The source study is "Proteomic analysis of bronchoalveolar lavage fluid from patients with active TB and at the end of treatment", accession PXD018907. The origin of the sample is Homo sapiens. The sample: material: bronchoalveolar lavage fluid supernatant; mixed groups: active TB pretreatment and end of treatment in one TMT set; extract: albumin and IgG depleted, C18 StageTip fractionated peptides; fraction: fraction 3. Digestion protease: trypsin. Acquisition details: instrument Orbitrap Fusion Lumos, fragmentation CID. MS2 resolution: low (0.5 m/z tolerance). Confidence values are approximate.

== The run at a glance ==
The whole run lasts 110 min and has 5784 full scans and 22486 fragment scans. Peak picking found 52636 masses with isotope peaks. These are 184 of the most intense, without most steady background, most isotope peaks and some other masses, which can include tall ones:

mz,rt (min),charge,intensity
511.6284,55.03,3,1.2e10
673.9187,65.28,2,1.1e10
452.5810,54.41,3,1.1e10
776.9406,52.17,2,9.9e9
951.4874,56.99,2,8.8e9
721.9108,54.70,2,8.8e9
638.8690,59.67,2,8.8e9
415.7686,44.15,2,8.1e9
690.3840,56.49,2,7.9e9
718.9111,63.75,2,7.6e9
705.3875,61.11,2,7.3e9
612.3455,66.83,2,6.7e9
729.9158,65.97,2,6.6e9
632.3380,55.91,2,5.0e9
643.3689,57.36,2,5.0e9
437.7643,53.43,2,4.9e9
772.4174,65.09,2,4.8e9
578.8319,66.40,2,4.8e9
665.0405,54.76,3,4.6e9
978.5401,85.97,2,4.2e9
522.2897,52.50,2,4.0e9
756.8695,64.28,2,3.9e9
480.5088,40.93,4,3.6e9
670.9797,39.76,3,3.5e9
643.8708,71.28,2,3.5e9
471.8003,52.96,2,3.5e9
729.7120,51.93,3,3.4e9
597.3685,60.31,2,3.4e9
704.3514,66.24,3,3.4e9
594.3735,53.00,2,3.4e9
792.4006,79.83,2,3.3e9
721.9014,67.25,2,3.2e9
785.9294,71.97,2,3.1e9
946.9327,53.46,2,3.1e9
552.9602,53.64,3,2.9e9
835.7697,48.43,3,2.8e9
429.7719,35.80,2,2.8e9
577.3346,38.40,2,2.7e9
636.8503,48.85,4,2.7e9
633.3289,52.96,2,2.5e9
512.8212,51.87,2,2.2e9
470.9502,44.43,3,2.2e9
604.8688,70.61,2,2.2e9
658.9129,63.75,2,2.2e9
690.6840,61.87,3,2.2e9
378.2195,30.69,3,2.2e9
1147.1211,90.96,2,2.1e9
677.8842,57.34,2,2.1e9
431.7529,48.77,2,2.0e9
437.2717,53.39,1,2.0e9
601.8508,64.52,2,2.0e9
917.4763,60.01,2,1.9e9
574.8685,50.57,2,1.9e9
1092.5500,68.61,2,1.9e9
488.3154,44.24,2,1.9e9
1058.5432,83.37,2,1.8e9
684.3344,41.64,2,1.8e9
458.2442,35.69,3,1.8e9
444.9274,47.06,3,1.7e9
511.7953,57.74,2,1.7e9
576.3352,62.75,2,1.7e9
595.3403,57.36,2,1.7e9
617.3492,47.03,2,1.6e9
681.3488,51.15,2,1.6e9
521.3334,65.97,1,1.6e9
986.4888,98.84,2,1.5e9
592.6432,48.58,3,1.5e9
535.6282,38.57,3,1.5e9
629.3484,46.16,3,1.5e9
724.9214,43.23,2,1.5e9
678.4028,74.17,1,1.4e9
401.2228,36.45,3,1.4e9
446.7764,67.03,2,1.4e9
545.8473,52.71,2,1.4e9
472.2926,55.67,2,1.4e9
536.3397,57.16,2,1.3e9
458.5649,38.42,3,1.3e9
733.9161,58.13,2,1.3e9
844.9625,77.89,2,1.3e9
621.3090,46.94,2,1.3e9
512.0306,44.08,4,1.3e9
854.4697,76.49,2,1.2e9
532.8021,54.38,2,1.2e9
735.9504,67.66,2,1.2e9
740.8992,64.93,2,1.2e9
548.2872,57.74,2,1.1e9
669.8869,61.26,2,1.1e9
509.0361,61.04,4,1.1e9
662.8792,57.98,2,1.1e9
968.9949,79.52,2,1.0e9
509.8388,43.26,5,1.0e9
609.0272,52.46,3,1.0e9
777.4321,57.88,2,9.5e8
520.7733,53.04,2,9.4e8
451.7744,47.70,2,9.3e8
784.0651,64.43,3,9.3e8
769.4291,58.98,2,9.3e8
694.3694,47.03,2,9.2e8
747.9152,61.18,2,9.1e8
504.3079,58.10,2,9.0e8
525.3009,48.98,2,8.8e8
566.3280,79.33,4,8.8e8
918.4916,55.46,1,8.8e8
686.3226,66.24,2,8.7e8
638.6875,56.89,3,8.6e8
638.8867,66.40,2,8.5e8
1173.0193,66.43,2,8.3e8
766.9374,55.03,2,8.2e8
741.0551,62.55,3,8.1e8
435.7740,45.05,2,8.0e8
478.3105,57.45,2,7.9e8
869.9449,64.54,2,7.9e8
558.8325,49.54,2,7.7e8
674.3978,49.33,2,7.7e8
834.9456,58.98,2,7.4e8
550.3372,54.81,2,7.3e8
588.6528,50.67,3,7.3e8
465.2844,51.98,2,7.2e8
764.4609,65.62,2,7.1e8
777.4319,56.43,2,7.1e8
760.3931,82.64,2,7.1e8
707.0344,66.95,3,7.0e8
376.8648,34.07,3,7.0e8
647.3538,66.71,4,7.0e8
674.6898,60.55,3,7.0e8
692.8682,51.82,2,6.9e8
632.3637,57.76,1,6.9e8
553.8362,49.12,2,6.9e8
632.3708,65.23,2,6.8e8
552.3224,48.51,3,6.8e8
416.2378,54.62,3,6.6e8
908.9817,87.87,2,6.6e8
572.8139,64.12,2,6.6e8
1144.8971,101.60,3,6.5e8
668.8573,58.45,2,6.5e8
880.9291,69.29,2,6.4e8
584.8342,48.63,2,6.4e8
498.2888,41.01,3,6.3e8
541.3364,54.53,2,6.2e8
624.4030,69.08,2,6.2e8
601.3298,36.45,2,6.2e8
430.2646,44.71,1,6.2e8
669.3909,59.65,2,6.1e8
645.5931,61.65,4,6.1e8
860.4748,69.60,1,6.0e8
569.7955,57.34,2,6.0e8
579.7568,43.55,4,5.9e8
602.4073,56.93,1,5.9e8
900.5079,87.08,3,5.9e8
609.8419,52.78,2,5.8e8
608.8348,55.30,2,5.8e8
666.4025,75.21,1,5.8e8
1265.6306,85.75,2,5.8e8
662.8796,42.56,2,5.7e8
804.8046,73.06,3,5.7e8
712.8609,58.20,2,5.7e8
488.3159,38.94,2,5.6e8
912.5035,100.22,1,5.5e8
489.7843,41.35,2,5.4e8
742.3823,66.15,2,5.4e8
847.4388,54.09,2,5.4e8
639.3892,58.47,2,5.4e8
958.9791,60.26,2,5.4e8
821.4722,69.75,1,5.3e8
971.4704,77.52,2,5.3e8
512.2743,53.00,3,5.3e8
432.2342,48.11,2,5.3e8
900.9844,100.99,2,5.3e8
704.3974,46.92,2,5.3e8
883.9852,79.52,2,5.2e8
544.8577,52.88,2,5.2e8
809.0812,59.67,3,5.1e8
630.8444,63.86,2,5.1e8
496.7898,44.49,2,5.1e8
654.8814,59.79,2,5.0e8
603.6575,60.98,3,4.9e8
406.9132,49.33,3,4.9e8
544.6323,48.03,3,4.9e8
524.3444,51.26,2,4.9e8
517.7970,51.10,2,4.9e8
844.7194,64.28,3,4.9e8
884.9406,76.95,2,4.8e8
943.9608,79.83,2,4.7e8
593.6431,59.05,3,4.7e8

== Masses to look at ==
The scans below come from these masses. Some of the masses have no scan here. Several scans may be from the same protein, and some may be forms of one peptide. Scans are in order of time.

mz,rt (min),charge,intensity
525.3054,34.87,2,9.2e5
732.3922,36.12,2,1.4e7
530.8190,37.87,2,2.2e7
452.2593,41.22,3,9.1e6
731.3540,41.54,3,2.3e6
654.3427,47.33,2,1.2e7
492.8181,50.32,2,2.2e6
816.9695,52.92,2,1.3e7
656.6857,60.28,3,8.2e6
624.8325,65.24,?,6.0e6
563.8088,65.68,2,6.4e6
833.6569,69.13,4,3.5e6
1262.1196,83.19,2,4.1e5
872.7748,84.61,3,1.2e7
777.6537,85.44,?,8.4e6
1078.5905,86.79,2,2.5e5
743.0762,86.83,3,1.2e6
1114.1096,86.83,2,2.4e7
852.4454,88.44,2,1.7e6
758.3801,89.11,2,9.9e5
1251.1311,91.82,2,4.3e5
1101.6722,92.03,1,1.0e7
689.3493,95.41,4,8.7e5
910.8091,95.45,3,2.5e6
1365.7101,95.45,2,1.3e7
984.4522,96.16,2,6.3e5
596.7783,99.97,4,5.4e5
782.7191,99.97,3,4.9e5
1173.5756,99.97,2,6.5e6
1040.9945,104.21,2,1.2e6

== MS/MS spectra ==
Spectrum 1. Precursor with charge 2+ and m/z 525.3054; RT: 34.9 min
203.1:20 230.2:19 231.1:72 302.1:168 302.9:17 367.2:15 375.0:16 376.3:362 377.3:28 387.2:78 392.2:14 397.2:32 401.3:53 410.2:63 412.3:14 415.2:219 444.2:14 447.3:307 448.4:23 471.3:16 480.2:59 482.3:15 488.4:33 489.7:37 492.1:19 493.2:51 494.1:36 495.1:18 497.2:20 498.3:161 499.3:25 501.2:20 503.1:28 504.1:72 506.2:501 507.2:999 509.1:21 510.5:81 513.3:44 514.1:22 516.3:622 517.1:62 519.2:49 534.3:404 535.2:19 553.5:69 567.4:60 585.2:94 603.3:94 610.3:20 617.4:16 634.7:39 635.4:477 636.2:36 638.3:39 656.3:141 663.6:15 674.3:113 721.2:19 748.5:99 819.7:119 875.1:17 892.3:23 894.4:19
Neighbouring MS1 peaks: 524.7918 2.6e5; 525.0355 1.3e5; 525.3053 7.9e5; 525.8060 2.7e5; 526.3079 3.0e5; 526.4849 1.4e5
Proposed peptide: TEALTSAK(tmt) (99%)
From: Gelsolin (GSN, P06396)
Ions assigned:
231.1,b2
302.1,b3
376.3,y1
377.3,y1 iso1
387.2,a4
397.2,b4-H2O
410.2,y6^2
415.2,b4
447.3,y2
448.4,y2 iso1
498.3,b5-H2O
499.3,b5-H2O iso1
534.3,y3
535.2,y3 iso1
585.2,b6-H2O
603.3,b6
635.4,y4
636.2,y4 iso1
656.3,b7-H2O
674.3,b7
748.5,y5
819.7,y6

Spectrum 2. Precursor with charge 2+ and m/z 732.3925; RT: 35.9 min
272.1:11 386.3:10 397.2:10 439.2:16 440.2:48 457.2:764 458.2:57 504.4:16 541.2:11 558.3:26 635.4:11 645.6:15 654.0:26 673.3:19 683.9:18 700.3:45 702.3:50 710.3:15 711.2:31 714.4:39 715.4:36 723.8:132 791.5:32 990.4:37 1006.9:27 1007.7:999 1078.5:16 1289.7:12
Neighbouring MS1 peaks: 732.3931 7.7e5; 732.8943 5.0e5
Proposed peptide: (tmt)-RYIETDPANR (98%)
From: Gelsolin (GSN, P06396)
Ions assigned:
439.2,y4-H2O
440.2,y4-NH3
457.2,y4
791.5,b4
990.4,b6-NH3
1007.7,b6
1289.7,b9

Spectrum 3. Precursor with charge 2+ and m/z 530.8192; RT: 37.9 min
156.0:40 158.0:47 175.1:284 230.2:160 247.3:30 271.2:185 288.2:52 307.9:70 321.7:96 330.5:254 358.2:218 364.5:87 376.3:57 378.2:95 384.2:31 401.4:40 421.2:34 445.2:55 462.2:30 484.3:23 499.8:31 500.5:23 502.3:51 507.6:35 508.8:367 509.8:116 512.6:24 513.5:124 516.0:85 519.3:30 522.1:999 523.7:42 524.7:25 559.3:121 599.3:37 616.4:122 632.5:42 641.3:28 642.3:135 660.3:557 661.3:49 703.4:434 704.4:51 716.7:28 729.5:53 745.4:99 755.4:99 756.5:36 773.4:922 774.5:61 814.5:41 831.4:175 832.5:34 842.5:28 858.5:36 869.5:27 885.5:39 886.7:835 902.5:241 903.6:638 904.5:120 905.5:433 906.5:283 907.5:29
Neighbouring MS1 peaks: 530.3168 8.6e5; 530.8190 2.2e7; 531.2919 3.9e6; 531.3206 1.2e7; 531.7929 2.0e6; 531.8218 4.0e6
Proposed peptide: (tmt)-QSNTILR (99%)
From: Glutathione S-transferase P (GSTP1, P09211)
Ions assigned:
158.0,y1-NH3
175.1,y1
271.2,y2-NH3
288.2,y2
358.2,b1
384.2,y3-NH3
401.4,y3
445.2,b2
484.3,y4-H2O
502.3,y4
522.1,precursor-H2O^2
559.3,b3
599.3,y5-NH3
616.4,y5
642.3,b4-H2O
660.3,b4
661.3,b4 iso1
703.4,y6
704.4,y6 iso1
745.4,a5
755.4,b5-H2O
773.4,b5
774.5,b5 iso1
858.5,a6
869.5,b6-NH3

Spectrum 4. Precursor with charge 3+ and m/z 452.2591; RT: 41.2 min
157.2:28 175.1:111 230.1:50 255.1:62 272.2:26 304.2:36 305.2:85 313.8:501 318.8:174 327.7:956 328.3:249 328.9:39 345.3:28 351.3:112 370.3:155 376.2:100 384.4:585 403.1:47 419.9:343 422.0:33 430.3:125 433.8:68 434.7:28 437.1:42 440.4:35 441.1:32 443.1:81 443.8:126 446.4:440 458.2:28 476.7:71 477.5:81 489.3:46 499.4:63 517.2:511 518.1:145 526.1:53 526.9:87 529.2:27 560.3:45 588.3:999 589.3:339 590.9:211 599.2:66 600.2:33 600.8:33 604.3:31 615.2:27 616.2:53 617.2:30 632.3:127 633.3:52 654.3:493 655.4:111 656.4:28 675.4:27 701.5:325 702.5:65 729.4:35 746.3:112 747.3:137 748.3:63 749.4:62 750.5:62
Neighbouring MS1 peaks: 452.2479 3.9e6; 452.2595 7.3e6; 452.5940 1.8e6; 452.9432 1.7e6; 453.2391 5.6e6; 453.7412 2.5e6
Proposed peptide: (tmt)-LSSHIANVER (99%)
From: Gelsolin (GSN, P06396)
Ions assigned:
175.1,y1
304.2,y2
327.7,b4^2
351.3,y6^2
384.4,b5^2
403.1,y3
419.9,y7^2 or b6^2
430.3,b2
446.4,precursor-H2O^3
489.3,a3
517.2,y4
518.1,y4 iso1
588.3,y5
589.3,y5 iso1
590.9,b9^2
654.3,b4
655.4,b4 iso1
701.5,y6
702.5,y6 iso1

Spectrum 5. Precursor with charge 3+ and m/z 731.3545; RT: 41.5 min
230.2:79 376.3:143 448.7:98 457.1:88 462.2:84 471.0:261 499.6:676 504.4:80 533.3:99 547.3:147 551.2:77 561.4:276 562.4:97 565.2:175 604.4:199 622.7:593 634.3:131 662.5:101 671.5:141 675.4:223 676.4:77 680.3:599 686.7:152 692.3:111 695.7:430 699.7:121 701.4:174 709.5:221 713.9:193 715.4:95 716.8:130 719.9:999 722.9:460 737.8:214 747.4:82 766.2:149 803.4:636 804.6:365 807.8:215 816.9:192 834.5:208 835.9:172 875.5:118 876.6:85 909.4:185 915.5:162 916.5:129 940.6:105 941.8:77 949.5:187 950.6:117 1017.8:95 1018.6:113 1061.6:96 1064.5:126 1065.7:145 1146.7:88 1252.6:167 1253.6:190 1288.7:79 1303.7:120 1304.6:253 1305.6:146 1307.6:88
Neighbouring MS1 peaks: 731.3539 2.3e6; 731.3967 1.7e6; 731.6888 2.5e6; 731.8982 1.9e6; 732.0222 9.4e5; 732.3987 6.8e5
Proposed peptide: (tmt)-TAMAAQHGMDDDGTGQK(tmt) (99%)
From: Gelsolin (GSN, P06396)
Ions assigned:
376.3,y1
471.0,b7^2
499.6,b8^2
504.4,y2
533.3,b3
561.4,y3
562.4,y3 iso1
604.4,b4
622.7,b10^2
662.5,y4
675.4,b5
676.4,b5 iso1
680.3,b11^2
695.7,y11^2
701.4,y5-H2O
803.4,b6
804.6,b6 iso1
834.5,y6
835.9,b15-H2O^2
940.6,b7
949.5,y7
950.6,y7 iso1
1064.5,y8
1252.6,y10

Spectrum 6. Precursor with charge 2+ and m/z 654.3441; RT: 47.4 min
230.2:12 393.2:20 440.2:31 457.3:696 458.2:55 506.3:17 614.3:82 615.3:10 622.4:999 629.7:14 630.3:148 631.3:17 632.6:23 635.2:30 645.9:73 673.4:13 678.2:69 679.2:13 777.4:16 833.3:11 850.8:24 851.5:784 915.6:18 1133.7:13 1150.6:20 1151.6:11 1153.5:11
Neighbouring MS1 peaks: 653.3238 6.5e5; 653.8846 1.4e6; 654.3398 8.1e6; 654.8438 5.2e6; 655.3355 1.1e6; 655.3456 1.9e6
Against scan 2, this peptide measures about 156.10 Da lighter. Recurring here: that scan's y4. Shifted by that mass: scan 2's b4 to 635.2 (b3 here), b6 to 851.5 (b5 here).
Proposed peptide: (tmt)-YIETDPANR (99%)
From: Gelsolin (GSN, P06396)
Ions assigned:
440.2,y4-NH3
457.3,y4
635.2,b3
851.5,b5

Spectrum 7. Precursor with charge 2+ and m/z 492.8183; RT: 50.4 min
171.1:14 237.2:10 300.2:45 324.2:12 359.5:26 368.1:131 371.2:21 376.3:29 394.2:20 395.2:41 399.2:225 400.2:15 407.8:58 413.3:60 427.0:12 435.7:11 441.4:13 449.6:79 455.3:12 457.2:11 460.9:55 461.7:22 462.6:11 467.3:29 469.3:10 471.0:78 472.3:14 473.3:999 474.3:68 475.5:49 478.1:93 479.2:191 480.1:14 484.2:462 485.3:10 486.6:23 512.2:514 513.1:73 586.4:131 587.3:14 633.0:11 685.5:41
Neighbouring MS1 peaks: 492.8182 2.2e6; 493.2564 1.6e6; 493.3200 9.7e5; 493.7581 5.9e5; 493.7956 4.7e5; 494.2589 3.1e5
Proposed peptide: AVEVLPK(tmt) (99%)
From: Gelsolin (GSN, P06396)
Ions assigned:
300.2,b3
371.2,a4
376.3,y1
399.2,b4
400.2,b4 iso1
407.8,y5^2
473.3,y2
474.3,y2 iso1
484.2,precursor-H2O^2
512.2,b5
513.1,b5 iso1
586.4,y3
587.3,y3 iso1
685.5,y4

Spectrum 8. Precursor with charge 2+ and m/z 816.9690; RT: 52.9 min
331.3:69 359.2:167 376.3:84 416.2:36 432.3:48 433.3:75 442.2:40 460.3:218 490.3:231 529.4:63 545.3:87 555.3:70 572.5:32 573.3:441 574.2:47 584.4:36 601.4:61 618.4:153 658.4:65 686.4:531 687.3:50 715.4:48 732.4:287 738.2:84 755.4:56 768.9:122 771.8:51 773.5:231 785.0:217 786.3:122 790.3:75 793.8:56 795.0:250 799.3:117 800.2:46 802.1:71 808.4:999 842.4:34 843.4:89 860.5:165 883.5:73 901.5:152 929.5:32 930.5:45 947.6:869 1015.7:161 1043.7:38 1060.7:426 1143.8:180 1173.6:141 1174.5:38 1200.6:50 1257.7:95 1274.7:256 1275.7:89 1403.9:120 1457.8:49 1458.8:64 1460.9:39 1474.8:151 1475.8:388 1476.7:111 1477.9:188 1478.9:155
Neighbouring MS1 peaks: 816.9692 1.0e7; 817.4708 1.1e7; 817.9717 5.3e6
Proposed peptide: (tmt)-ETLLSQNQGGK(tmt) (99%)
From: Glutathione S-transferase P (GSTP1, P09211)
Ions assigned:
331.3,a1
359.2,b1
376.3,y1
416.2,y2-NH3
432.3,a2
433.3,y2
442.2,b2-H2O
460.3,b2
490.3,y3
545.3,a3
555.3,b3-H2O
573.3,b3
574.2,b3 iso1
601.4,y4-NH3
618.4,y4
658.4,a4
686.4,b4
687.3,b4 iso1
715.4,y5-NH3
732.4,y5
755.4,b5-H2O
773.5,b5
808.4,precursor-H2O^2
842.4,y6-H2O
843.4,y6-NH3
860.5,y6
883.5,b6-H2O
901.5,b6
929.5,y7-H2O
930.5,y7-NH3
947.6,y7
1043.7,y8-NH3
1060.7,y8
1173.6,y9
1174.5,y9 iso1
1200.6,b9
1257.7,b10
1274.7,y10
1275.7,y10 iso1

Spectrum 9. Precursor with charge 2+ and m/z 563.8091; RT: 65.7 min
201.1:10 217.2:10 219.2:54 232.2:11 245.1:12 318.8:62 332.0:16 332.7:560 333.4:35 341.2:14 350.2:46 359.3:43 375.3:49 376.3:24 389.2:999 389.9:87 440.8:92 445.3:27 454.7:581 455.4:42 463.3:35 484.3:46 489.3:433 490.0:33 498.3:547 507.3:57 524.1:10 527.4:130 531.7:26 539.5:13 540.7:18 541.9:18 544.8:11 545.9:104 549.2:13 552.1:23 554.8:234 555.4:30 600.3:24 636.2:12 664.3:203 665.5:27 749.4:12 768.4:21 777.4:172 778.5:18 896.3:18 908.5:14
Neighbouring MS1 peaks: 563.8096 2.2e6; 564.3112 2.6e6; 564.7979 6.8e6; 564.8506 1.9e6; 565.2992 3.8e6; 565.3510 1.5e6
Proposed peptide: (tmt)-EPAHLMSL (99%)
From: Gelsolin (GSN, P06396)
Ions assigned:
219.2,y2
332.7,b4^2
350.2,y3
359.3,b1
389.2,b5^2
445.3,y4-H2O
454.7,b6^2
463.3,y4
498.3,b7^2
527.4,b3
554.8,precursor-H2O^2
600.3,y5
664.3,b4
665.5,b4 iso1
768.4,y7
777.4,b5
778.5,b5 iso1

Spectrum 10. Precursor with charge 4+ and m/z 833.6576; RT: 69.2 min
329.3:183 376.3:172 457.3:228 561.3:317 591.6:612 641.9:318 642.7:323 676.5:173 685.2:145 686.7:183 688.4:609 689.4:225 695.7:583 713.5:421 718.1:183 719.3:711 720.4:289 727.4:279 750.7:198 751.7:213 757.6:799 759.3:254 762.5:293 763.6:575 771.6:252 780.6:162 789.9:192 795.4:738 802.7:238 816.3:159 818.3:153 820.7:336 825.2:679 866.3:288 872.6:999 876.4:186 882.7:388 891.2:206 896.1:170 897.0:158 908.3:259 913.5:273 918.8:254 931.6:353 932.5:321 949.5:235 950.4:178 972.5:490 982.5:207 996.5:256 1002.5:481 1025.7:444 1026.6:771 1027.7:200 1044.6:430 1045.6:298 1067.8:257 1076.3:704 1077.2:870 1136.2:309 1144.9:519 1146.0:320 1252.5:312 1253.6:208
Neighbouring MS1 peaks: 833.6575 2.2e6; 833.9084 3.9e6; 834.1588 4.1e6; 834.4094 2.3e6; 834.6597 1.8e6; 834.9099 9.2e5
Relative to scan 5, this peptide measures about 1139.56 Da heavier. Recurring here: scan 5's y1, y3, y7 and y10.
Proposed peptide: (tmt)-VPFDAATLHTSTAMAAQHGMDDDGTGQK(tmt) (99%)
From: Gelsolin (GSN, P06396)
Ions assigned:
329.3,b1
376.3,y1
561.3,y3
591.6,b9^2
641.9,b10^2
688.4,b4
689.4,b4 iso1
719.3,y5
720.4,y5 iso1
759.3,b5 or y12^2
763.6,y20^3
771.6,b13^2
872.6,b15^2
896.1,y15^2
908.3,b16^2
913.5,b7-H2O
931.6,b7 or y16^2
949.5,y7
950.4,y7 iso1
972.5,b17^2
1025.7,y18^2
1026.6,b8-H2O
1027.7,b8-H2O iso1
1044.6,b8
1045.6,b8 iso1
1076.3,y19^2
1144.9,y20^2
1252.5,y10
1253.6,y10 iso1

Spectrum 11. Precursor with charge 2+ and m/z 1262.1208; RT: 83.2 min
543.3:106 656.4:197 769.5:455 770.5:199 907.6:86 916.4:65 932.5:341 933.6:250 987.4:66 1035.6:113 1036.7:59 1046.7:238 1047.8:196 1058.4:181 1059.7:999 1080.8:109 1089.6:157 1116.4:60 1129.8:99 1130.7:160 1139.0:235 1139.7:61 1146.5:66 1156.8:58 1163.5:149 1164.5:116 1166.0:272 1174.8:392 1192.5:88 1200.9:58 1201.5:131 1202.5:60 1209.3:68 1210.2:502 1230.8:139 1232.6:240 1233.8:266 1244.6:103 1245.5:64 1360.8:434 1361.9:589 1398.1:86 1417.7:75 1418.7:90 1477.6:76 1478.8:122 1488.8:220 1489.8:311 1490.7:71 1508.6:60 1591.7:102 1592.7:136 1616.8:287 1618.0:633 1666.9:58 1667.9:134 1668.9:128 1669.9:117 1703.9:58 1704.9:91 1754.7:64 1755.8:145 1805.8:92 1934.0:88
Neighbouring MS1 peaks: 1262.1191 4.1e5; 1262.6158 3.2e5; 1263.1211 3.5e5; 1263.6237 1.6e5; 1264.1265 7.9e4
Proposed peptide: (tmt)-QGQIIYNWQGAQSTQDEVAAS (99%)
From: Gelsolin (GSN, P06396)
Ions assigned:
543.3,b3
656.4,b4
769.5,b5
770.5,b5 iso1
907.6,y9
932.5,b6
933.6,b6 iso1
1035.6,y10
1036.7,y10 iso1
1046.7,b7
1047.8,b7 iso1
1089.6,y11-NH3
1146.5,y12-NH3
1163.5,y12
1164.5,y12 iso1
1232.6,b8
1360.8,b9
1417.7,b10
1477.6,y14
1488.8,b11
1591.7,y15
1616.8,b12
1703.9,b13
1754.7,y16

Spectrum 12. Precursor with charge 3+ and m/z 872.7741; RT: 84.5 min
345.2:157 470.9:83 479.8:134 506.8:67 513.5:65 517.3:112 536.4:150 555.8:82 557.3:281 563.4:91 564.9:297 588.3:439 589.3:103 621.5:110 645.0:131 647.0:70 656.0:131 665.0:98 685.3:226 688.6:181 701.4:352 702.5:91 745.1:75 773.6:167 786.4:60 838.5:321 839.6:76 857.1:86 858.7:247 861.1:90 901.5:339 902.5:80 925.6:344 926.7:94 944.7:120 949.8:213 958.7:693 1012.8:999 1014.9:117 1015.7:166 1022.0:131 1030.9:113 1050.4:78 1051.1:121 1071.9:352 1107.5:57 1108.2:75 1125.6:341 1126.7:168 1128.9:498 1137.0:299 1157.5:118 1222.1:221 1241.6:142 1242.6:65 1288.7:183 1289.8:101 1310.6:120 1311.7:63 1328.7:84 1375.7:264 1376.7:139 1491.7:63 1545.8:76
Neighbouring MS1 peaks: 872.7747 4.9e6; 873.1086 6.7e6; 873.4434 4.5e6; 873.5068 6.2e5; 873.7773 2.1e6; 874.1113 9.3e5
Against scan 4, the neutral mass is about 1261.54 Da heavier. Recurring here: scan 4's y4, y5 and y6. Moved by the same mass, divided by the ion's charge: scan 4's b4^2 to 958.7 (b16^2 here), b9^2 to 1222.1 (b21^2 here).
Proposed peptide: (tmt)-DPDQTDGLGLSYLSSHIANVER (99%)
From: Gelsolin (GSN, P06396)
Ions assigned:
345.2,b1
479.8,b7^2
506.8,y9^2
517.3,y4
536.4,b8^2
557.3,b3
563.4,y10^2
588.3,y5
589.3,y5 iso1
621.5,b10^2
645.0,y11^2 or y18^3
656.0,b11-H2O^2
665.0,b11^2
685.3,b4
688.6,y12^2
701.4,y6
702.5,y6 iso1
745.1,y13^2
773.6,y14^2
786.4,b5
838.5,y7
839.6,y7 iso1
858.7,y16^2
901.5,b6
902.5,b6 iso1
925.6,y8
926.7,y8 iso1
958.7,b16^2
1030.9,y19^2
1050.4,b18^2
1125.6,y10
1126.7,y10 iso1
1137.0,y21^2
1157.5,b20^2
1222.1,b21^2
1241.6,b10
1242.6,b10 iso1
1288.7,y11
1289.8,y11 iso1
1310.6,b11-H2O
1311.7,b11-H2O iso1
1328.7,b11
1375.7,y12
1376.7,y12 iso1
1491.7,b12
1545.8,y14

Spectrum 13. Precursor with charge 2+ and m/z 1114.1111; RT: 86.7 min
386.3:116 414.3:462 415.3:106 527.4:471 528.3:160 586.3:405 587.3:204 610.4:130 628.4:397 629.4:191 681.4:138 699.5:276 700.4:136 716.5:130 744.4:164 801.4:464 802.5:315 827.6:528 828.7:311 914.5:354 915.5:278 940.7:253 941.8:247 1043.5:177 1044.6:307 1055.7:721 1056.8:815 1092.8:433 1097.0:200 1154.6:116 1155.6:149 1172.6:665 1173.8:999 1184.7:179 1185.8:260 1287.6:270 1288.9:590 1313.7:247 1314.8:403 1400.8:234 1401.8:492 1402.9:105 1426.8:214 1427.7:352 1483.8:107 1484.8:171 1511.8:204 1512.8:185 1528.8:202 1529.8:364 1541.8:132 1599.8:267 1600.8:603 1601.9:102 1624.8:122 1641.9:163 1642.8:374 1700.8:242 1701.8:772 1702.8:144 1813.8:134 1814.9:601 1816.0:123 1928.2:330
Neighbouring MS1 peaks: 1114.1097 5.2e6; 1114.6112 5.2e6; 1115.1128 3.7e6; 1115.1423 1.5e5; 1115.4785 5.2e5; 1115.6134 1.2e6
Proposed peptide: (tmt)-AILTAQLDEELGGTPVQSR (99%)
From: Gelsolin (GSN, P06396)
Ions assigned:
386.3,a2
414.3,b2
415.3,b2 iso1
527.4,b3
528.3,b3 iso1
586.3,y5
587.3,y5 iso1
610.4,b4-H2O
628.4,b4
629.4,b4 iso1
681.4,b5-H2O
699.5,b5
700.4,b5 iso1
744.4,y7
801.4,y8
827.6,b6
828.7,b6 iso1
914.5,y9
940.7,b7
1043.5,y10
1055.7,b8
1154.6,y11-H2O
1155.6,y11-NH3
1172.6,y11
1184.7,b9
1287.6,y12
1313.7,b10
1400.8,y13
1426.8,b11
1483.8,b12
1511.8,y14-NH3
1512.8,y14-NH3 iso1
1528.8,y14
1599.8,y15
1624.8,b14-NH3
1641.9,b14
1700.8,y16
1813.8,y17

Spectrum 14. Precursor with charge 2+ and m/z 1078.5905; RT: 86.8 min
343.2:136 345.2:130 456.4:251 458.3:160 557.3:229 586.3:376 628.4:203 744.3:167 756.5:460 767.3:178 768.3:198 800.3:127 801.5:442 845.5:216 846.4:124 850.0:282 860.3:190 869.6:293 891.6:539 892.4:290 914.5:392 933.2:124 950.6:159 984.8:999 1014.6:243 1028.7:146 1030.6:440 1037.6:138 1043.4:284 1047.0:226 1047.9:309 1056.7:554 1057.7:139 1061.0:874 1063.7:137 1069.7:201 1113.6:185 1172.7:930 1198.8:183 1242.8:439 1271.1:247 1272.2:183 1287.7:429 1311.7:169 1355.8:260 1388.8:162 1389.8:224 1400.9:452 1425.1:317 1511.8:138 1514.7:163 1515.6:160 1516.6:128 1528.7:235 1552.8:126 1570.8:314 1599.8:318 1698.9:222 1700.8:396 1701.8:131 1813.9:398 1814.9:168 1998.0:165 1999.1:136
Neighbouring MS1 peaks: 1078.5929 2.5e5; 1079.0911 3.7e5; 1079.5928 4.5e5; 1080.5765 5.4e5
Against scan 13, the neutral mass is about 71.04 Da lighter. Recurring here: scan 13's y10, y11, y12, y13, y14, y15, y16 and y17. Shifted by that mass: that scan's b2 to 343.2 (b1 here), b3 to 456.4 (b2 here), b4 to 557.3 (b3 here), b5 to 628.4 (b4 here), b6 to 756.5 (b5 here).
Proposed peptide: (tmt)-ILTAQLDEELGGTPVQSR (99%)
From: Gelsolin (GSN, P06396)
Ions assigned:
343.2,b1
456.4,b2
458.3,y9^2
557.3,b3
586.3,y5
628.4,b4
744.3,y7
756.5,b5
800.3,y15^2
801.5,y8
869.6,b6
914.5,y9
984.8,b7
1043.4,y10
1069.7,precursor-H2O^2
1113.6,b8
1172.7,y11
1242.8,b9
1287.7,y12
1355.8,b10
1400.9,y13
1511.8,y14-NH3
1528.7,y14
1552.8,b13-H2O
1570.8,b13
1599.8,y15
1700.8,y16
1701.8,y16 iso1
1813.9,y17
1814.9,y17 iso1

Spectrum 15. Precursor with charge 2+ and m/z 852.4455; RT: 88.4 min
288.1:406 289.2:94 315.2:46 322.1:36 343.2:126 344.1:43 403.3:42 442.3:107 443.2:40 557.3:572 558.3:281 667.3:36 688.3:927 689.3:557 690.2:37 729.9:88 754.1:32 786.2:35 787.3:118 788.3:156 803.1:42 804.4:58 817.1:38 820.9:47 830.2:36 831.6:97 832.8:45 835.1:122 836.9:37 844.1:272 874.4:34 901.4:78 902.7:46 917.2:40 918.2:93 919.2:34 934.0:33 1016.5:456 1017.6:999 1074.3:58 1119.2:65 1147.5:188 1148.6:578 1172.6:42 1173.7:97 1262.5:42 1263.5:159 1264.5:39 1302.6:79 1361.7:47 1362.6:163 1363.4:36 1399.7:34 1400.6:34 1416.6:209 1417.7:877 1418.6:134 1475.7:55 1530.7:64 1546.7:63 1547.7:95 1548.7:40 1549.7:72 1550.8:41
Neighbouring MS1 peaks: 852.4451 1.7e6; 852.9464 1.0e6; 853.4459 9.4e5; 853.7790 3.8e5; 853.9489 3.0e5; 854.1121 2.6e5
Proposed peptide: (tmt)-LVDMVNDGVEDLR (99%)
From: Glutathione S-transferase P (GSTP1, P09211)
Ions assigned:
288.1,y2
315.2,a1
343.2,b1
403.3,y3
442.3,b2
443.2,b2 iso1
557.3,b3
558.3,b3 iso1
688.3,y6 or b4
786.2,y7-NH3
787.3,b5
901.4,b6
917.2,y8
1016.5,y9
1147.5,y10
1172.6,b9
1262.5,y11
1361.7,y12
1399.7,b11-NH3
1400.6,b11-NH3 iso1
1416.6,b11

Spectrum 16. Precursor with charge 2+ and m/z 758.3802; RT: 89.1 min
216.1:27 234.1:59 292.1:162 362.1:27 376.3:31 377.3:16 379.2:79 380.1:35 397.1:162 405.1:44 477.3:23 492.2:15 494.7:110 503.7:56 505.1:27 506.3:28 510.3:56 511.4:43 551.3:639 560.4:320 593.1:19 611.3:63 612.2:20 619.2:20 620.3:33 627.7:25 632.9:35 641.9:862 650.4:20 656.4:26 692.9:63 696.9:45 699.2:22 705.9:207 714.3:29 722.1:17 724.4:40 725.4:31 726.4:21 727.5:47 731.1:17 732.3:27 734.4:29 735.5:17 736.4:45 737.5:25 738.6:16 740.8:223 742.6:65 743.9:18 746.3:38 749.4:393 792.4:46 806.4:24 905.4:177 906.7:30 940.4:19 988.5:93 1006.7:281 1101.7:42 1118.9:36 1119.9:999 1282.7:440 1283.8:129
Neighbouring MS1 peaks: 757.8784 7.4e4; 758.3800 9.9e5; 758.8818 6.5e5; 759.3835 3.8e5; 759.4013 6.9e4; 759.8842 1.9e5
Proposed peptide: (tmt)-FQDGDLTLYQS (99%)
From: Glutathione S-transferase P (GSTP1, P09211)
Ions assigned:
216.1,y2-H2O
234.1,y2
379.2,y3-H2O
397.1,y3
477.3,a2
510.3,y4
611.3,y5
612.2,y5 iso1
620.3,b3
724.4,y6
749.4,precursor-H2O^2
792.4,b5
905.4,b6
988.5,b7-H2O
1101.7,b8-H2O
1282.7,b9
1283.8,b9 iso1

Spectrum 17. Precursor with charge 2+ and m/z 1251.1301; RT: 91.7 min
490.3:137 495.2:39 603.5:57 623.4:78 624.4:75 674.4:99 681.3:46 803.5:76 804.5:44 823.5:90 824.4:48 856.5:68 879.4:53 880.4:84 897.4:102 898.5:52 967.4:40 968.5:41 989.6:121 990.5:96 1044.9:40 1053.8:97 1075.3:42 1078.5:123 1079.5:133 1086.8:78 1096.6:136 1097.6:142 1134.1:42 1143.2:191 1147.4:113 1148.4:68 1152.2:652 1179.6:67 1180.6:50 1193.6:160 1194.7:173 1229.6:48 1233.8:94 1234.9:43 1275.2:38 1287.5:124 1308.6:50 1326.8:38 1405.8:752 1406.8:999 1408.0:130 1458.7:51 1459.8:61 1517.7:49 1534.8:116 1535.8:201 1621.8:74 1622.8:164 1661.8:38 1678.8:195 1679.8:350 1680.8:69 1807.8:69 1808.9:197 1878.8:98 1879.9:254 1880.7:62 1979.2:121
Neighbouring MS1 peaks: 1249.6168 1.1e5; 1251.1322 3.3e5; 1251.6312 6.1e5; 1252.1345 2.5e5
Proposed peptide: AQPVQVAEGSEPDGFWEALGGK(tmt) (99%)
From: Gelsolin (GSN, P06396)
Ions assigned:
490.3,y3
603.5,y4
623.4,b6
674.4,y5
803.5,y6
804.5,y6 iso1
823.5,b8
824.4,b8 iso1
880.4,b9
967.4,b10
989.6,y7
990.5,y7 iso1
1053.8,y18^2
1078.5,b11-H2O
1079.5,b11-NH3
1096.6,b11
1193.6,b12 or y9
1405.8,y11
1517.7,y12-NH3
1534.8,y12
1621.8,y13
1661.8,y14-NH3
1678.8,y14
1807.8,y15
1878.8,y16

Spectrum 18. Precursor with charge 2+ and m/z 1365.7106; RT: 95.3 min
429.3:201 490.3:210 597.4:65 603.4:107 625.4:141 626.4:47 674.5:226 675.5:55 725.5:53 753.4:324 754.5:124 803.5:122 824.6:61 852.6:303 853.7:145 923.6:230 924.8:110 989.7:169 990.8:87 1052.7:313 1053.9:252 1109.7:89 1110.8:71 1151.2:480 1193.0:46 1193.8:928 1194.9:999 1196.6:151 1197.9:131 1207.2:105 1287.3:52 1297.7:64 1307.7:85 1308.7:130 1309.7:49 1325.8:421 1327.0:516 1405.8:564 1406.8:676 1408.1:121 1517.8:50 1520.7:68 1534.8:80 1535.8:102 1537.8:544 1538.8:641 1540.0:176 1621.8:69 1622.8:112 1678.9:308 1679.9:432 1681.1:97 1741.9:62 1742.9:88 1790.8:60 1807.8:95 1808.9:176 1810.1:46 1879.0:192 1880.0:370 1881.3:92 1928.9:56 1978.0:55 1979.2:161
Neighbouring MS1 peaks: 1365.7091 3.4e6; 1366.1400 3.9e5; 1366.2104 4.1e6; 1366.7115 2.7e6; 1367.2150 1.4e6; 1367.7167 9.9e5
Relative to scan 17, the neutral mass is about 229.16 Da heavier. Recurring here: scan 17's y6, y7, y11, y12, y13, y14, y15 and y16. Shifted by that mass: scan 17's b6 to 852.6, b8 to 1052.7, b9 to 1109.7, b10 to 1196.6, b11 to 1325.8.
Proposed peptide: (tmt)-AQPVQVAEGSEPDGFWEALGGK(tmt) (99%)
From: Gelsolin (GSN, P06396)
Ions assigned:
429.3,b2
490.3,y3
597.4,a4
603.4,y4
625.4,b4
626.4,b4 iso1
674.5,y5
675.5,y5 iso1
725.5,a5
753.4,b5
754.5,b5 iso1
803.5,y6
824.6,a6
852.6,b6
853.7,b6 iso1
923.6,b7
924.8,b7 iso1
989.7,y7
990.8,y7 iso1
1052.7,b8
1053.9,b8 iso1
1109.7,b9
1110.8,b9 iso1
1193.8,y9
1196.6,b10
1297.7,a11
1307.7,b11-H2O
1308.7,y10
1309.7,y10 iso1
1325.8,b11
1405.8,y11
1517.8,y12-NH3
1520.7,b13-NH3
1534.8,y12
1537.8,b13
1538.8,b13 iso1
1621.8,y13
1678.9,y14
1741.9,b15
1790.8,y15-NH3
1807.8,y15
1879.0,y16
1978.0,y17

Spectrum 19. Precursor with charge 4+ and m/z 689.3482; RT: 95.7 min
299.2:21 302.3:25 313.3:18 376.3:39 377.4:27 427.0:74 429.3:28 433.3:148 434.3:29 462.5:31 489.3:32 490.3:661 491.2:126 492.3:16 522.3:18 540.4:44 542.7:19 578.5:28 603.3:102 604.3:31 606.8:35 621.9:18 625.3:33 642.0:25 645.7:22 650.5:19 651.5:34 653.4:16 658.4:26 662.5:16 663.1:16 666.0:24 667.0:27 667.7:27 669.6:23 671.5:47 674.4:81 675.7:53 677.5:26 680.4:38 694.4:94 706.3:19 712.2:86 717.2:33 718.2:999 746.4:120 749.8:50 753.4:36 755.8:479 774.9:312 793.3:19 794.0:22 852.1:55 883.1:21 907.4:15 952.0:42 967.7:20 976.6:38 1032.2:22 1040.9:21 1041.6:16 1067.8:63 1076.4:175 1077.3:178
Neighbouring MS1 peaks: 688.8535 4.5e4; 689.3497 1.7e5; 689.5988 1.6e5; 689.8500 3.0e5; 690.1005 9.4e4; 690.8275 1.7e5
Proposed peptide: (tmt)-AQPVQVAEGSEPDGFWEALGGK(tmt) plus an aluminium ion in place of three protons (+23.958 Da), site not determined (40%)
From: Gelsolin (GSN, P06396), if the peptide is right
Ions assigned:
376.3,y1
429.3,b2
433.3,y2
434.3,y2 iso1
490.3,y3
491.2,y3 iso1
603.3,y4
604.3,y4 iso1
625.3,b4
674.4,y5
694.4,y11-H2O^2
753.4,b5
852.1,y14^2
952.0,y16^2
976.6,b16^2
1076.4,b18^2

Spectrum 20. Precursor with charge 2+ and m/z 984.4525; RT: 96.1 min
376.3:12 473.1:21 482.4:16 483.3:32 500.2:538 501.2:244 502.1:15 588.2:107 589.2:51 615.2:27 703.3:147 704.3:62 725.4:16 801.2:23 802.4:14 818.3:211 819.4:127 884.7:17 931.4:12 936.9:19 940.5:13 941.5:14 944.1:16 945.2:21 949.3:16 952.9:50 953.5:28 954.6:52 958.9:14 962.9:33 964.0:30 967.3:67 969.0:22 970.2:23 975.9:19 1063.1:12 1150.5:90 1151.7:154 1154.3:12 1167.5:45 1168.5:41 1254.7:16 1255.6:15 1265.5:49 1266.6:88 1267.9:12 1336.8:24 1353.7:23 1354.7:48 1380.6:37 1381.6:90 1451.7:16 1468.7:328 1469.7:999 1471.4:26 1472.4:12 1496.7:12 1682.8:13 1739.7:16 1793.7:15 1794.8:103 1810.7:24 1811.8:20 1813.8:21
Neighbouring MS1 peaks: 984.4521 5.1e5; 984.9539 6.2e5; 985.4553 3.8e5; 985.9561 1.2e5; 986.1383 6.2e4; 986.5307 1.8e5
Proposed peptide: (tmt)-GWDDDYWSVDPLDR (99%)
From: Gelsolin (GSN, P06396)
Ions assigned:
473.1,b2
483.3,y4-NH3
500.2,y4
501.2,y4 iso1
588.2,b3
589.2,b3 iso1
615.2,y5
703.3,b4
704.3,b4 iso1
818.3,b5
819.4,b5 iso1
1150.5,y9
1167.5,b7
1168.5,b7 iso1
1265.5,y10
1353.7,b9
1380.6,y11
1468.7,b10
1793.7,b13

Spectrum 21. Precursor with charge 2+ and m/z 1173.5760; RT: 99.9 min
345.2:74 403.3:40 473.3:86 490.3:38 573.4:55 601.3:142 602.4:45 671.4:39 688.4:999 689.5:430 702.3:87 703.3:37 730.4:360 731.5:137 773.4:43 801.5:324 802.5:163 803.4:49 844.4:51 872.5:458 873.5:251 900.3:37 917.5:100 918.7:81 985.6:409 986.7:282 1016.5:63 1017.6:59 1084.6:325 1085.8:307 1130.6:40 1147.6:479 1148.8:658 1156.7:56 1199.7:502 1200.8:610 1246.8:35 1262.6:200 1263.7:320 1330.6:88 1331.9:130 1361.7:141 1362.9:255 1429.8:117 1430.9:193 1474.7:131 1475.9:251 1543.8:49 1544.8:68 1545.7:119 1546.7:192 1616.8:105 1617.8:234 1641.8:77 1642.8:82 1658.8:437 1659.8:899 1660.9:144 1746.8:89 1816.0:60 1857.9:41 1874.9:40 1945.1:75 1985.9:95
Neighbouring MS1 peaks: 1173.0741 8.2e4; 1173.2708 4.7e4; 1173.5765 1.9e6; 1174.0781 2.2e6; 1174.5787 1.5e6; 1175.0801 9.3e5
Compared with scan 15, the neutral mass is about 642.26 Da heavier. The peaks in common include that scan's y3, y8, y9, y10, y11 and y12. Moved by the same mass: that scan's b1 to 985.6 (b7 here), b2 to 1084.6 (b8 here), b3 to 1199.7 (b9 here), b5 to 1429.8 (b11 here), b6 to 1543.8 (b12 here).
Proposed peptide: (tmt)-DQQEAALVDMVNDGVEDLR (99%)
From: Glutathione S-transferase P (GSTP1, P09211)
Ions assigned:
345.2,b1
403.3,y3
473.3,b2
573.4,a3
601.3,b3
602.4,b3 iso1
671.4,y6-NH3
688.4,y6
689.5,y6 iso1
702.3,a4
730.4,b4
731.5,b4 iso1
801.5,b5
802.5,b5 iso1
803.4,y7
844.4,a6
872.5,b6
873.5,b6 iso1
917.5,y8
985.6,b7
986.7,b7 iso1
1016.5,y9
1084.6,b8
1130.6,y10-NH3
1147.6,y10
1199.7,b9
1262.6,y11
1330.6,b10
1361.7,y12
1429.8,b11
1474.7,y13
1543.8,b12
1545.7,y14
1616.8,y15
1641.8,b13-NH3
1642.8,b13-NH3 iso1
1658.8,b13

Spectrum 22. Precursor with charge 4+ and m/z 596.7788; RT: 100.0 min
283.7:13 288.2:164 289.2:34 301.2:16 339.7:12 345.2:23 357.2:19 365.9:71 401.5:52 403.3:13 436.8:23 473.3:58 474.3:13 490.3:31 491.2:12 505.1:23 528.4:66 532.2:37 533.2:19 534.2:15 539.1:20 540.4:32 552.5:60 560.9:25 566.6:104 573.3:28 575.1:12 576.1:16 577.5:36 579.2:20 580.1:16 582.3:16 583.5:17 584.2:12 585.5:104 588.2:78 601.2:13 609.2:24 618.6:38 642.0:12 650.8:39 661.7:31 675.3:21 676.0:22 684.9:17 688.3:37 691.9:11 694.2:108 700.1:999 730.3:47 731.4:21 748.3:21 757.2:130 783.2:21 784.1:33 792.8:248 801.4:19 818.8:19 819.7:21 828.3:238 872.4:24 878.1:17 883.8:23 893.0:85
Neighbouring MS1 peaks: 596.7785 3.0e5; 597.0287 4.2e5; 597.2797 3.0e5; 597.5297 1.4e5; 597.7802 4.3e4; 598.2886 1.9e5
Relative to scan 21, this peptide measures about 37.95 Da heavier. Shared peaks include that scan's b1, b2, b4, b6 and y6.
Proposed peptide: (tmt)-DQQEAALVDMVNDGVEDLR + a calcium ion in place of two protons (+37.947 Da) (site open) (90%)
From: Glutathione S-transferase P (GSTP1, P09211)
Ions assigned:
288.2,y2
345.2,b1
473.3,b2
474.3,b2 iso1
532.2,y4
573.3,a3
650.8,y11^2
688.3,y6
700.1,y12^2
730.3,b4
731.4,b4 iso1
757.2,y13^2
792.8,y14^2
828.3,y15^2
872.4,b6

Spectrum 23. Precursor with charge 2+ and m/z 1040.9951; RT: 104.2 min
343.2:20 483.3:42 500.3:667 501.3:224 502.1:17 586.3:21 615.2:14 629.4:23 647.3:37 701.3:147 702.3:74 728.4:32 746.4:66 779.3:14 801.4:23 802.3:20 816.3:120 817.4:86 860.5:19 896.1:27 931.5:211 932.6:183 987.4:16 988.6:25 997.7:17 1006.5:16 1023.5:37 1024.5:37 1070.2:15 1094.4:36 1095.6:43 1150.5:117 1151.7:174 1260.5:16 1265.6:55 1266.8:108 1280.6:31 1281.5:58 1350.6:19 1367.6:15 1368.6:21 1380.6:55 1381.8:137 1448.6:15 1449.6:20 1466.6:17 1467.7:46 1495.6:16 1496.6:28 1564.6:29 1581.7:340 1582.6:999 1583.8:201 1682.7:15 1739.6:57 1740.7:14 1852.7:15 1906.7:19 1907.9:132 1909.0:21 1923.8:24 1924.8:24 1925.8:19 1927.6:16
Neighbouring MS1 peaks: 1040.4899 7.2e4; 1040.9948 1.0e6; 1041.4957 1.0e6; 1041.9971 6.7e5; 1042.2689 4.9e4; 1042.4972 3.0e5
Relative to scan 20, the neutral mass is about 113.09 Da heavier. Recurring here: scan 20's y4, y9, y10 and y11. Moved by the same mass: scan 20's b2 to 586.3 (b3 here), b3 to 701.3 (b4 here), b4 to 816.3 (b5 here), b5 to 931.5 (b6 here), b7 to 1280.6 (b8 here).
Proposed peptide: (tmt)-LGWDDDYWSVDPLDR (99%)
From: Gelsolin (GSN, P06396)
Ions assigned:
343.2,b1
483.3,y4-NH3
500.3,y4
501.3,y4 iso1
586.3,b3
701.3,b4
702.3,b4 iso1
801.4,y7
816.3,b5
931.5,b6
1094.4,b7
1150.5,y9
1265.6,y10
1280.6,b8
1367.6,b9
1380.6,y11
1448.6,b10-H2O
1466.6,b10
1564.6,b11-NH3
1581.7,b11

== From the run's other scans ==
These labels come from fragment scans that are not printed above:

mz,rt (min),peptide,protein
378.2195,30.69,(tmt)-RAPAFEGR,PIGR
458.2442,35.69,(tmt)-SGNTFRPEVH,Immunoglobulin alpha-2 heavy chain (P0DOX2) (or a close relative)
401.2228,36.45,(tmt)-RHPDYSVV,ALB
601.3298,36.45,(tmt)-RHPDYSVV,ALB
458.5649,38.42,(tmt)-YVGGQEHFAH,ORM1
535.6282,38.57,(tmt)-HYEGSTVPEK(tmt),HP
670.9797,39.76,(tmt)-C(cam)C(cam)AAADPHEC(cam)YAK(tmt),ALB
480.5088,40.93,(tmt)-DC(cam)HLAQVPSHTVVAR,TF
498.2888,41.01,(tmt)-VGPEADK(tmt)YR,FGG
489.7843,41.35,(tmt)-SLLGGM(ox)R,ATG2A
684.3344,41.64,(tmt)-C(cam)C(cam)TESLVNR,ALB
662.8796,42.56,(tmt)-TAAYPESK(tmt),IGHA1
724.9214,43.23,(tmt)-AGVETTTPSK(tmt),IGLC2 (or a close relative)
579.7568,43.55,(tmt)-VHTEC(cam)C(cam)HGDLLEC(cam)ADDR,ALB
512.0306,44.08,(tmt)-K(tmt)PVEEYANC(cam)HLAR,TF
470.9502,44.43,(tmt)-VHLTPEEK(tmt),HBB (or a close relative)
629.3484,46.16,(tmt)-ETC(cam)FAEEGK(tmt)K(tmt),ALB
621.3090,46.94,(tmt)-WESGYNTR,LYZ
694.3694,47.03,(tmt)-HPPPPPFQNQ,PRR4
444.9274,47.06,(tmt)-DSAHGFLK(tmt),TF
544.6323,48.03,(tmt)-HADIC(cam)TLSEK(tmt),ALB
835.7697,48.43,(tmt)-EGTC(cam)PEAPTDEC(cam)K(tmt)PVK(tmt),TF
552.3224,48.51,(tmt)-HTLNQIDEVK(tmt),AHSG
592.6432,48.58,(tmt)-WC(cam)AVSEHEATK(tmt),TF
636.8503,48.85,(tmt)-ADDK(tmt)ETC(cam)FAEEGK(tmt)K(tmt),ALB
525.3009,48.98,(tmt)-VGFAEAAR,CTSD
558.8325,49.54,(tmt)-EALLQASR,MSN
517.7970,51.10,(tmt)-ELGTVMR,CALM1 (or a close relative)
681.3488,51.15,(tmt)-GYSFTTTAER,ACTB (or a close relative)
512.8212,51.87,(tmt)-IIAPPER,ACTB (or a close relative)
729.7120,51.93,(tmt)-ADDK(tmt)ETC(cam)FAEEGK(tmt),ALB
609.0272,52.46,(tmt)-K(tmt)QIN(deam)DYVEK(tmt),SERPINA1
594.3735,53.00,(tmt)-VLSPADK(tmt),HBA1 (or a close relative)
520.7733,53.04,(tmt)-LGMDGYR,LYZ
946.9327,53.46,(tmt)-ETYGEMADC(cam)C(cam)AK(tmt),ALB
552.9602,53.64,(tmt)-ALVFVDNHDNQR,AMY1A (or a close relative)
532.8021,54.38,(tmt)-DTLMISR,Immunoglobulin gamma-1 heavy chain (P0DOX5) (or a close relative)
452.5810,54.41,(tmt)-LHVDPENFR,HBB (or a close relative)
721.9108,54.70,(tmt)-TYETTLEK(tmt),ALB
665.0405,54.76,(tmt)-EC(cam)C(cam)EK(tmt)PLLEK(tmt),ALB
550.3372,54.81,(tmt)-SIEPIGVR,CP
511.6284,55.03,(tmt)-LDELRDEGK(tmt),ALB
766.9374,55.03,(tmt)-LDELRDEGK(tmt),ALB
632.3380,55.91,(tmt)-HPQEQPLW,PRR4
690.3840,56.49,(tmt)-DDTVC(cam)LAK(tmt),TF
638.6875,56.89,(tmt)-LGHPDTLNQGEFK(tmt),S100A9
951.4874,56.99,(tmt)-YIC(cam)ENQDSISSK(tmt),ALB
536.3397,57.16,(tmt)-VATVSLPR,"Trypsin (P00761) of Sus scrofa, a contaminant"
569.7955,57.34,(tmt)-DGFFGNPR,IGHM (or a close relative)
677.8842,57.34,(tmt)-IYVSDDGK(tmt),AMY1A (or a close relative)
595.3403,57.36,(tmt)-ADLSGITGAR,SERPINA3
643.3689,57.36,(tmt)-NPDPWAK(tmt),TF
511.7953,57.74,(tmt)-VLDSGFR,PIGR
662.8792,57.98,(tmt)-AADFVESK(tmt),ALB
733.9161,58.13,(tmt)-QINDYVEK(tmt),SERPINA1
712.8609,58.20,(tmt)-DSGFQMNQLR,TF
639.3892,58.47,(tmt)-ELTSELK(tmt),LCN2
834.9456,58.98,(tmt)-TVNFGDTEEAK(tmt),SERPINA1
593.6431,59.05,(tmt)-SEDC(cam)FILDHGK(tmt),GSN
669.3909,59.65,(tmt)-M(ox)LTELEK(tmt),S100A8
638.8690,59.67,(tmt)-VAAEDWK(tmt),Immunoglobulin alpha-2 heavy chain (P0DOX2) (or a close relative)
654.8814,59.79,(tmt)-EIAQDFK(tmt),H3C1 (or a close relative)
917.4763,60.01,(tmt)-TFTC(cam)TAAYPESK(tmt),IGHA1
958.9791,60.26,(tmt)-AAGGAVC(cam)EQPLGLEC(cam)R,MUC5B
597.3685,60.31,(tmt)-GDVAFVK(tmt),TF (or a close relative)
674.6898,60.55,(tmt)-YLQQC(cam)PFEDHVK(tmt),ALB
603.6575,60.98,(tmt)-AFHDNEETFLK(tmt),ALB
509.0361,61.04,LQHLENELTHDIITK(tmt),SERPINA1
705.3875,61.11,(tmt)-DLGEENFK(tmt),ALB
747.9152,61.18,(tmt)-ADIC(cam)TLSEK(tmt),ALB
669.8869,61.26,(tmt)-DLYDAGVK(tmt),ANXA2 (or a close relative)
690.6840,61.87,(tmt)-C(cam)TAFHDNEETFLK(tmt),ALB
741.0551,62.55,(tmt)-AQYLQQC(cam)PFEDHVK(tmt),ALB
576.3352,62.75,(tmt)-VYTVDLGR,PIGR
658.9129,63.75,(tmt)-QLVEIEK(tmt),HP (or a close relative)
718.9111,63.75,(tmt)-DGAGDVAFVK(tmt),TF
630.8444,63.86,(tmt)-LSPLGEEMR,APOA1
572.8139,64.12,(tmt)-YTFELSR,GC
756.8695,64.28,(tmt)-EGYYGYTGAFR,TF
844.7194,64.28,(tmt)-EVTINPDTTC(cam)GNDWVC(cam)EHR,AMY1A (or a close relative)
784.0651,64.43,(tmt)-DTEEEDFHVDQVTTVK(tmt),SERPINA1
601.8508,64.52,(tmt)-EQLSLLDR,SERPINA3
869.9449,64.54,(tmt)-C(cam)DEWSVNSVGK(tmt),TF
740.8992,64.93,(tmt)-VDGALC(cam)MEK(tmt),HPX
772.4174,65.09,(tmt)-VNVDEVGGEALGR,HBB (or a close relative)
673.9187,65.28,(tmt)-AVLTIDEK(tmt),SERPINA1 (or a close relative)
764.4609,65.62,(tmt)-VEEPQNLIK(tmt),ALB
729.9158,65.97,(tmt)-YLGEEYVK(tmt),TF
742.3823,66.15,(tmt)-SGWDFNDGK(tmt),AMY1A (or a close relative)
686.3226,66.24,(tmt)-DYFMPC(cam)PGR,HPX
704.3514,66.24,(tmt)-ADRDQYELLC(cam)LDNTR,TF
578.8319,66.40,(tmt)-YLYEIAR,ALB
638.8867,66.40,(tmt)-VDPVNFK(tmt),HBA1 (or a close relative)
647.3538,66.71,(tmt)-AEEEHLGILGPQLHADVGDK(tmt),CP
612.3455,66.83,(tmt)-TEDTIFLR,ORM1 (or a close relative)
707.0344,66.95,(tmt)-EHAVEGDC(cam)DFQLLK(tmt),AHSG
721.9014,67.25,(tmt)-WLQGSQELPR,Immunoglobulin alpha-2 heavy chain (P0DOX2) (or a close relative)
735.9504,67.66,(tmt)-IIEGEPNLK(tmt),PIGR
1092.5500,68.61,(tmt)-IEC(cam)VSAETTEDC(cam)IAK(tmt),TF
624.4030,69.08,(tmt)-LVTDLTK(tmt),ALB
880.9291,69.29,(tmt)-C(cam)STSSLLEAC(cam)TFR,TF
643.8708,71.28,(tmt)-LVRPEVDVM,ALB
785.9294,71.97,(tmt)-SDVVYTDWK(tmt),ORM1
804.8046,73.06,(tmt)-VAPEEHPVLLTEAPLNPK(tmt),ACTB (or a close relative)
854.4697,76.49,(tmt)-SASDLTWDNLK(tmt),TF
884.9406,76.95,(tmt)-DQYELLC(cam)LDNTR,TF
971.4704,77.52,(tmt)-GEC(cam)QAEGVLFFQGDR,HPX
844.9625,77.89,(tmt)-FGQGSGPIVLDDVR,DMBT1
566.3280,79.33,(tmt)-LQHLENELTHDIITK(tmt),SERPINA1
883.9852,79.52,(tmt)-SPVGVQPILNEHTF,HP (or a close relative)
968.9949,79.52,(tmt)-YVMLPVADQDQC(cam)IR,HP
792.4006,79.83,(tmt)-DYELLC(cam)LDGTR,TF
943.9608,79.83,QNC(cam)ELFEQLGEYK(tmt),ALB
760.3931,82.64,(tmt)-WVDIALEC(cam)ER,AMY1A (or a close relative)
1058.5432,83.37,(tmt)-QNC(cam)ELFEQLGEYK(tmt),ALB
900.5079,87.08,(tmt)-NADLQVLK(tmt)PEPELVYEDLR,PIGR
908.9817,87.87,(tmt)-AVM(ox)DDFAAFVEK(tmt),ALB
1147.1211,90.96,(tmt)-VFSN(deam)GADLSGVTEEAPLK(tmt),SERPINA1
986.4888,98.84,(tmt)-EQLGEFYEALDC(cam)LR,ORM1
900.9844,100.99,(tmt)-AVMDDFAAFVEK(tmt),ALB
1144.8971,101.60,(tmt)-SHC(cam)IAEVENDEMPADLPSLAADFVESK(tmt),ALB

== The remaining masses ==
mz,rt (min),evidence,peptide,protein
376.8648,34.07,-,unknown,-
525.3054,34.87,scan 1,TEALTSAK(tmt),GSN
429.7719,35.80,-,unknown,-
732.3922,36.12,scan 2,(tmt)-RYIETDPANR,GSN
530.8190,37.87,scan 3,(tmt)-QSNTILR,GSTP1
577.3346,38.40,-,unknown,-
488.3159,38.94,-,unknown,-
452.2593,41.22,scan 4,(tmt)-LSSHIANVER,GSN
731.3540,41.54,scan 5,(tmt)-TAMAAQHGMDDDGTGQK(tmt),GSN
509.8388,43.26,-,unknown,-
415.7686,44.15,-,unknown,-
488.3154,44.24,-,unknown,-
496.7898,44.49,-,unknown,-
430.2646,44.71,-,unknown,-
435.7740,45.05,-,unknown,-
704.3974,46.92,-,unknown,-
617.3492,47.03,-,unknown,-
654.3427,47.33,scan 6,(tmt)-YIETDPANR,GSN
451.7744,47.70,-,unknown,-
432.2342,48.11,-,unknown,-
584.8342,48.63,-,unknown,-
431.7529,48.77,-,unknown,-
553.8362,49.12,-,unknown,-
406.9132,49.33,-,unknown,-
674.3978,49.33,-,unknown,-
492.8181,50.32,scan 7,AVEVLPK(tmt),GSN
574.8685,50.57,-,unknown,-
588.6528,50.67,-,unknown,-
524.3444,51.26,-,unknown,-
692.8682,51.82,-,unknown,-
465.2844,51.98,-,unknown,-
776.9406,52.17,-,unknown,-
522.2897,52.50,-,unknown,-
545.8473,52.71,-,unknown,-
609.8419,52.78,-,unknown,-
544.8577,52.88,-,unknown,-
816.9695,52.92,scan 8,(tmt)-ETLLSQNQGGK(tmt),GSTP1
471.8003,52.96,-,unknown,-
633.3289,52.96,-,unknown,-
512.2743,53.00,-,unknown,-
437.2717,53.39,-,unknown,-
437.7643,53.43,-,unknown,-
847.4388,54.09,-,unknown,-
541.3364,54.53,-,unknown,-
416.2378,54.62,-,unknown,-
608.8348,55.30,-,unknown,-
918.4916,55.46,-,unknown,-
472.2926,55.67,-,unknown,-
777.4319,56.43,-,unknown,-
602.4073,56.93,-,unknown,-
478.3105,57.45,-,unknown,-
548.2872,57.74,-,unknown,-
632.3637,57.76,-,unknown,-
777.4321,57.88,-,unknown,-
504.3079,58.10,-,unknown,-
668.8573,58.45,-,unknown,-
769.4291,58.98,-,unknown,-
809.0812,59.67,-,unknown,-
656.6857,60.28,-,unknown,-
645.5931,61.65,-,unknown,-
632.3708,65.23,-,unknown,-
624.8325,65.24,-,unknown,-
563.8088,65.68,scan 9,(tmt)-EPAHLMSL,GSN
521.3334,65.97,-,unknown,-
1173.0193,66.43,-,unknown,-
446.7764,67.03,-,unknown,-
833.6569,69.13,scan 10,(tmt)-VPFDAATLHTSTAMAAQHGMDDDGTGQK(tmt),GSN
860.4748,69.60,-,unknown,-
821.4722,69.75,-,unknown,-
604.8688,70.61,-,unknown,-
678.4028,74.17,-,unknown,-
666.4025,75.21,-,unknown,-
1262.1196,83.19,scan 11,(tmt)-QGQIIYNWQGAQSTQDEVAAS,GSN
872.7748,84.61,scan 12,(tmt)-DPDQTDGLGLSYLSSHIANVER,GSN
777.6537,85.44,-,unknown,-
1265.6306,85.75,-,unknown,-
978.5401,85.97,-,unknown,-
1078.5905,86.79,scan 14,(tmt)-ILTAQLDEELGGTPVQSR,GSN
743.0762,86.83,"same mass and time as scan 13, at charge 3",(tmt)-AILTAQLDEELGGTPVQSR,GSN
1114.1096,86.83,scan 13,(tmt)-AILTAQLDEELGGTPVQSR,GSN
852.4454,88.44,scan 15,(tmt)-LVDMVNDGVEDLR,GSTP1
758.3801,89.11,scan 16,(tmt)-FQDGDLTLYQS,GSTP1
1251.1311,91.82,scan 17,AQPVQVAEGSEPDGFWEALGGK(tmt),GSN
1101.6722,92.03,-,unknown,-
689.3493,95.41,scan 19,"(tmt)-AQPVQVAEGSEPDGFWEALGGK(tmt), carrying an aluminium ion in place of three protons (+23.958 Da) at an undetermined site (only a guess)","GSN, if the peptide is right"
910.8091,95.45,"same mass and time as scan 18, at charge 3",(tmt)-AQPVQVAEGSEPDGFWEALGGK(tmt),GSN
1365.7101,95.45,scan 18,(tmt)-AQPVQVAEGSEPDGFWEALGGK(tmt),GSN
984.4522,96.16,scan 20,(tmt)-GWDDDYWSVDPLDR,GSN
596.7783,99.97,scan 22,(tmt)-DQQEAALVDMVNDGVEDLR with a calcium ion in place of two protons (+37.947 Da); the site is not settled,GSTP1
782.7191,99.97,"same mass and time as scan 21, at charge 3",(tmt)-DQQEAALVDMVNDGVEDLR,GSTP1
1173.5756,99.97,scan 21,(tmt)-DQQEAALVDMVNDGVEDLR,GSTP1
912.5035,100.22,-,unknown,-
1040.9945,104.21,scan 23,(tmt)-LGWDDDYWSVDPLDR,GSN

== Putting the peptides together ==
- Scans 1, 2, 4, 5, 6, 7, 9, 10, 11, 12, 13, 14, 17, 18, 20 and 23: 15 peptides of Gelsolin (GSN, P06396). These scans cover residues 398-447, 486-525, 531-538, 578-584, 627-648, 721-738 and 761-775 of its 782 residues. Scan 19 may belong here too.
- Scans 3, 8, 15, 16, 21 and 22: 5 peptides of Glutathione S-transferase P (GSTP1, P09211). These scans cover residues 56-71, 83-101 and 131-141 of its 210 residues.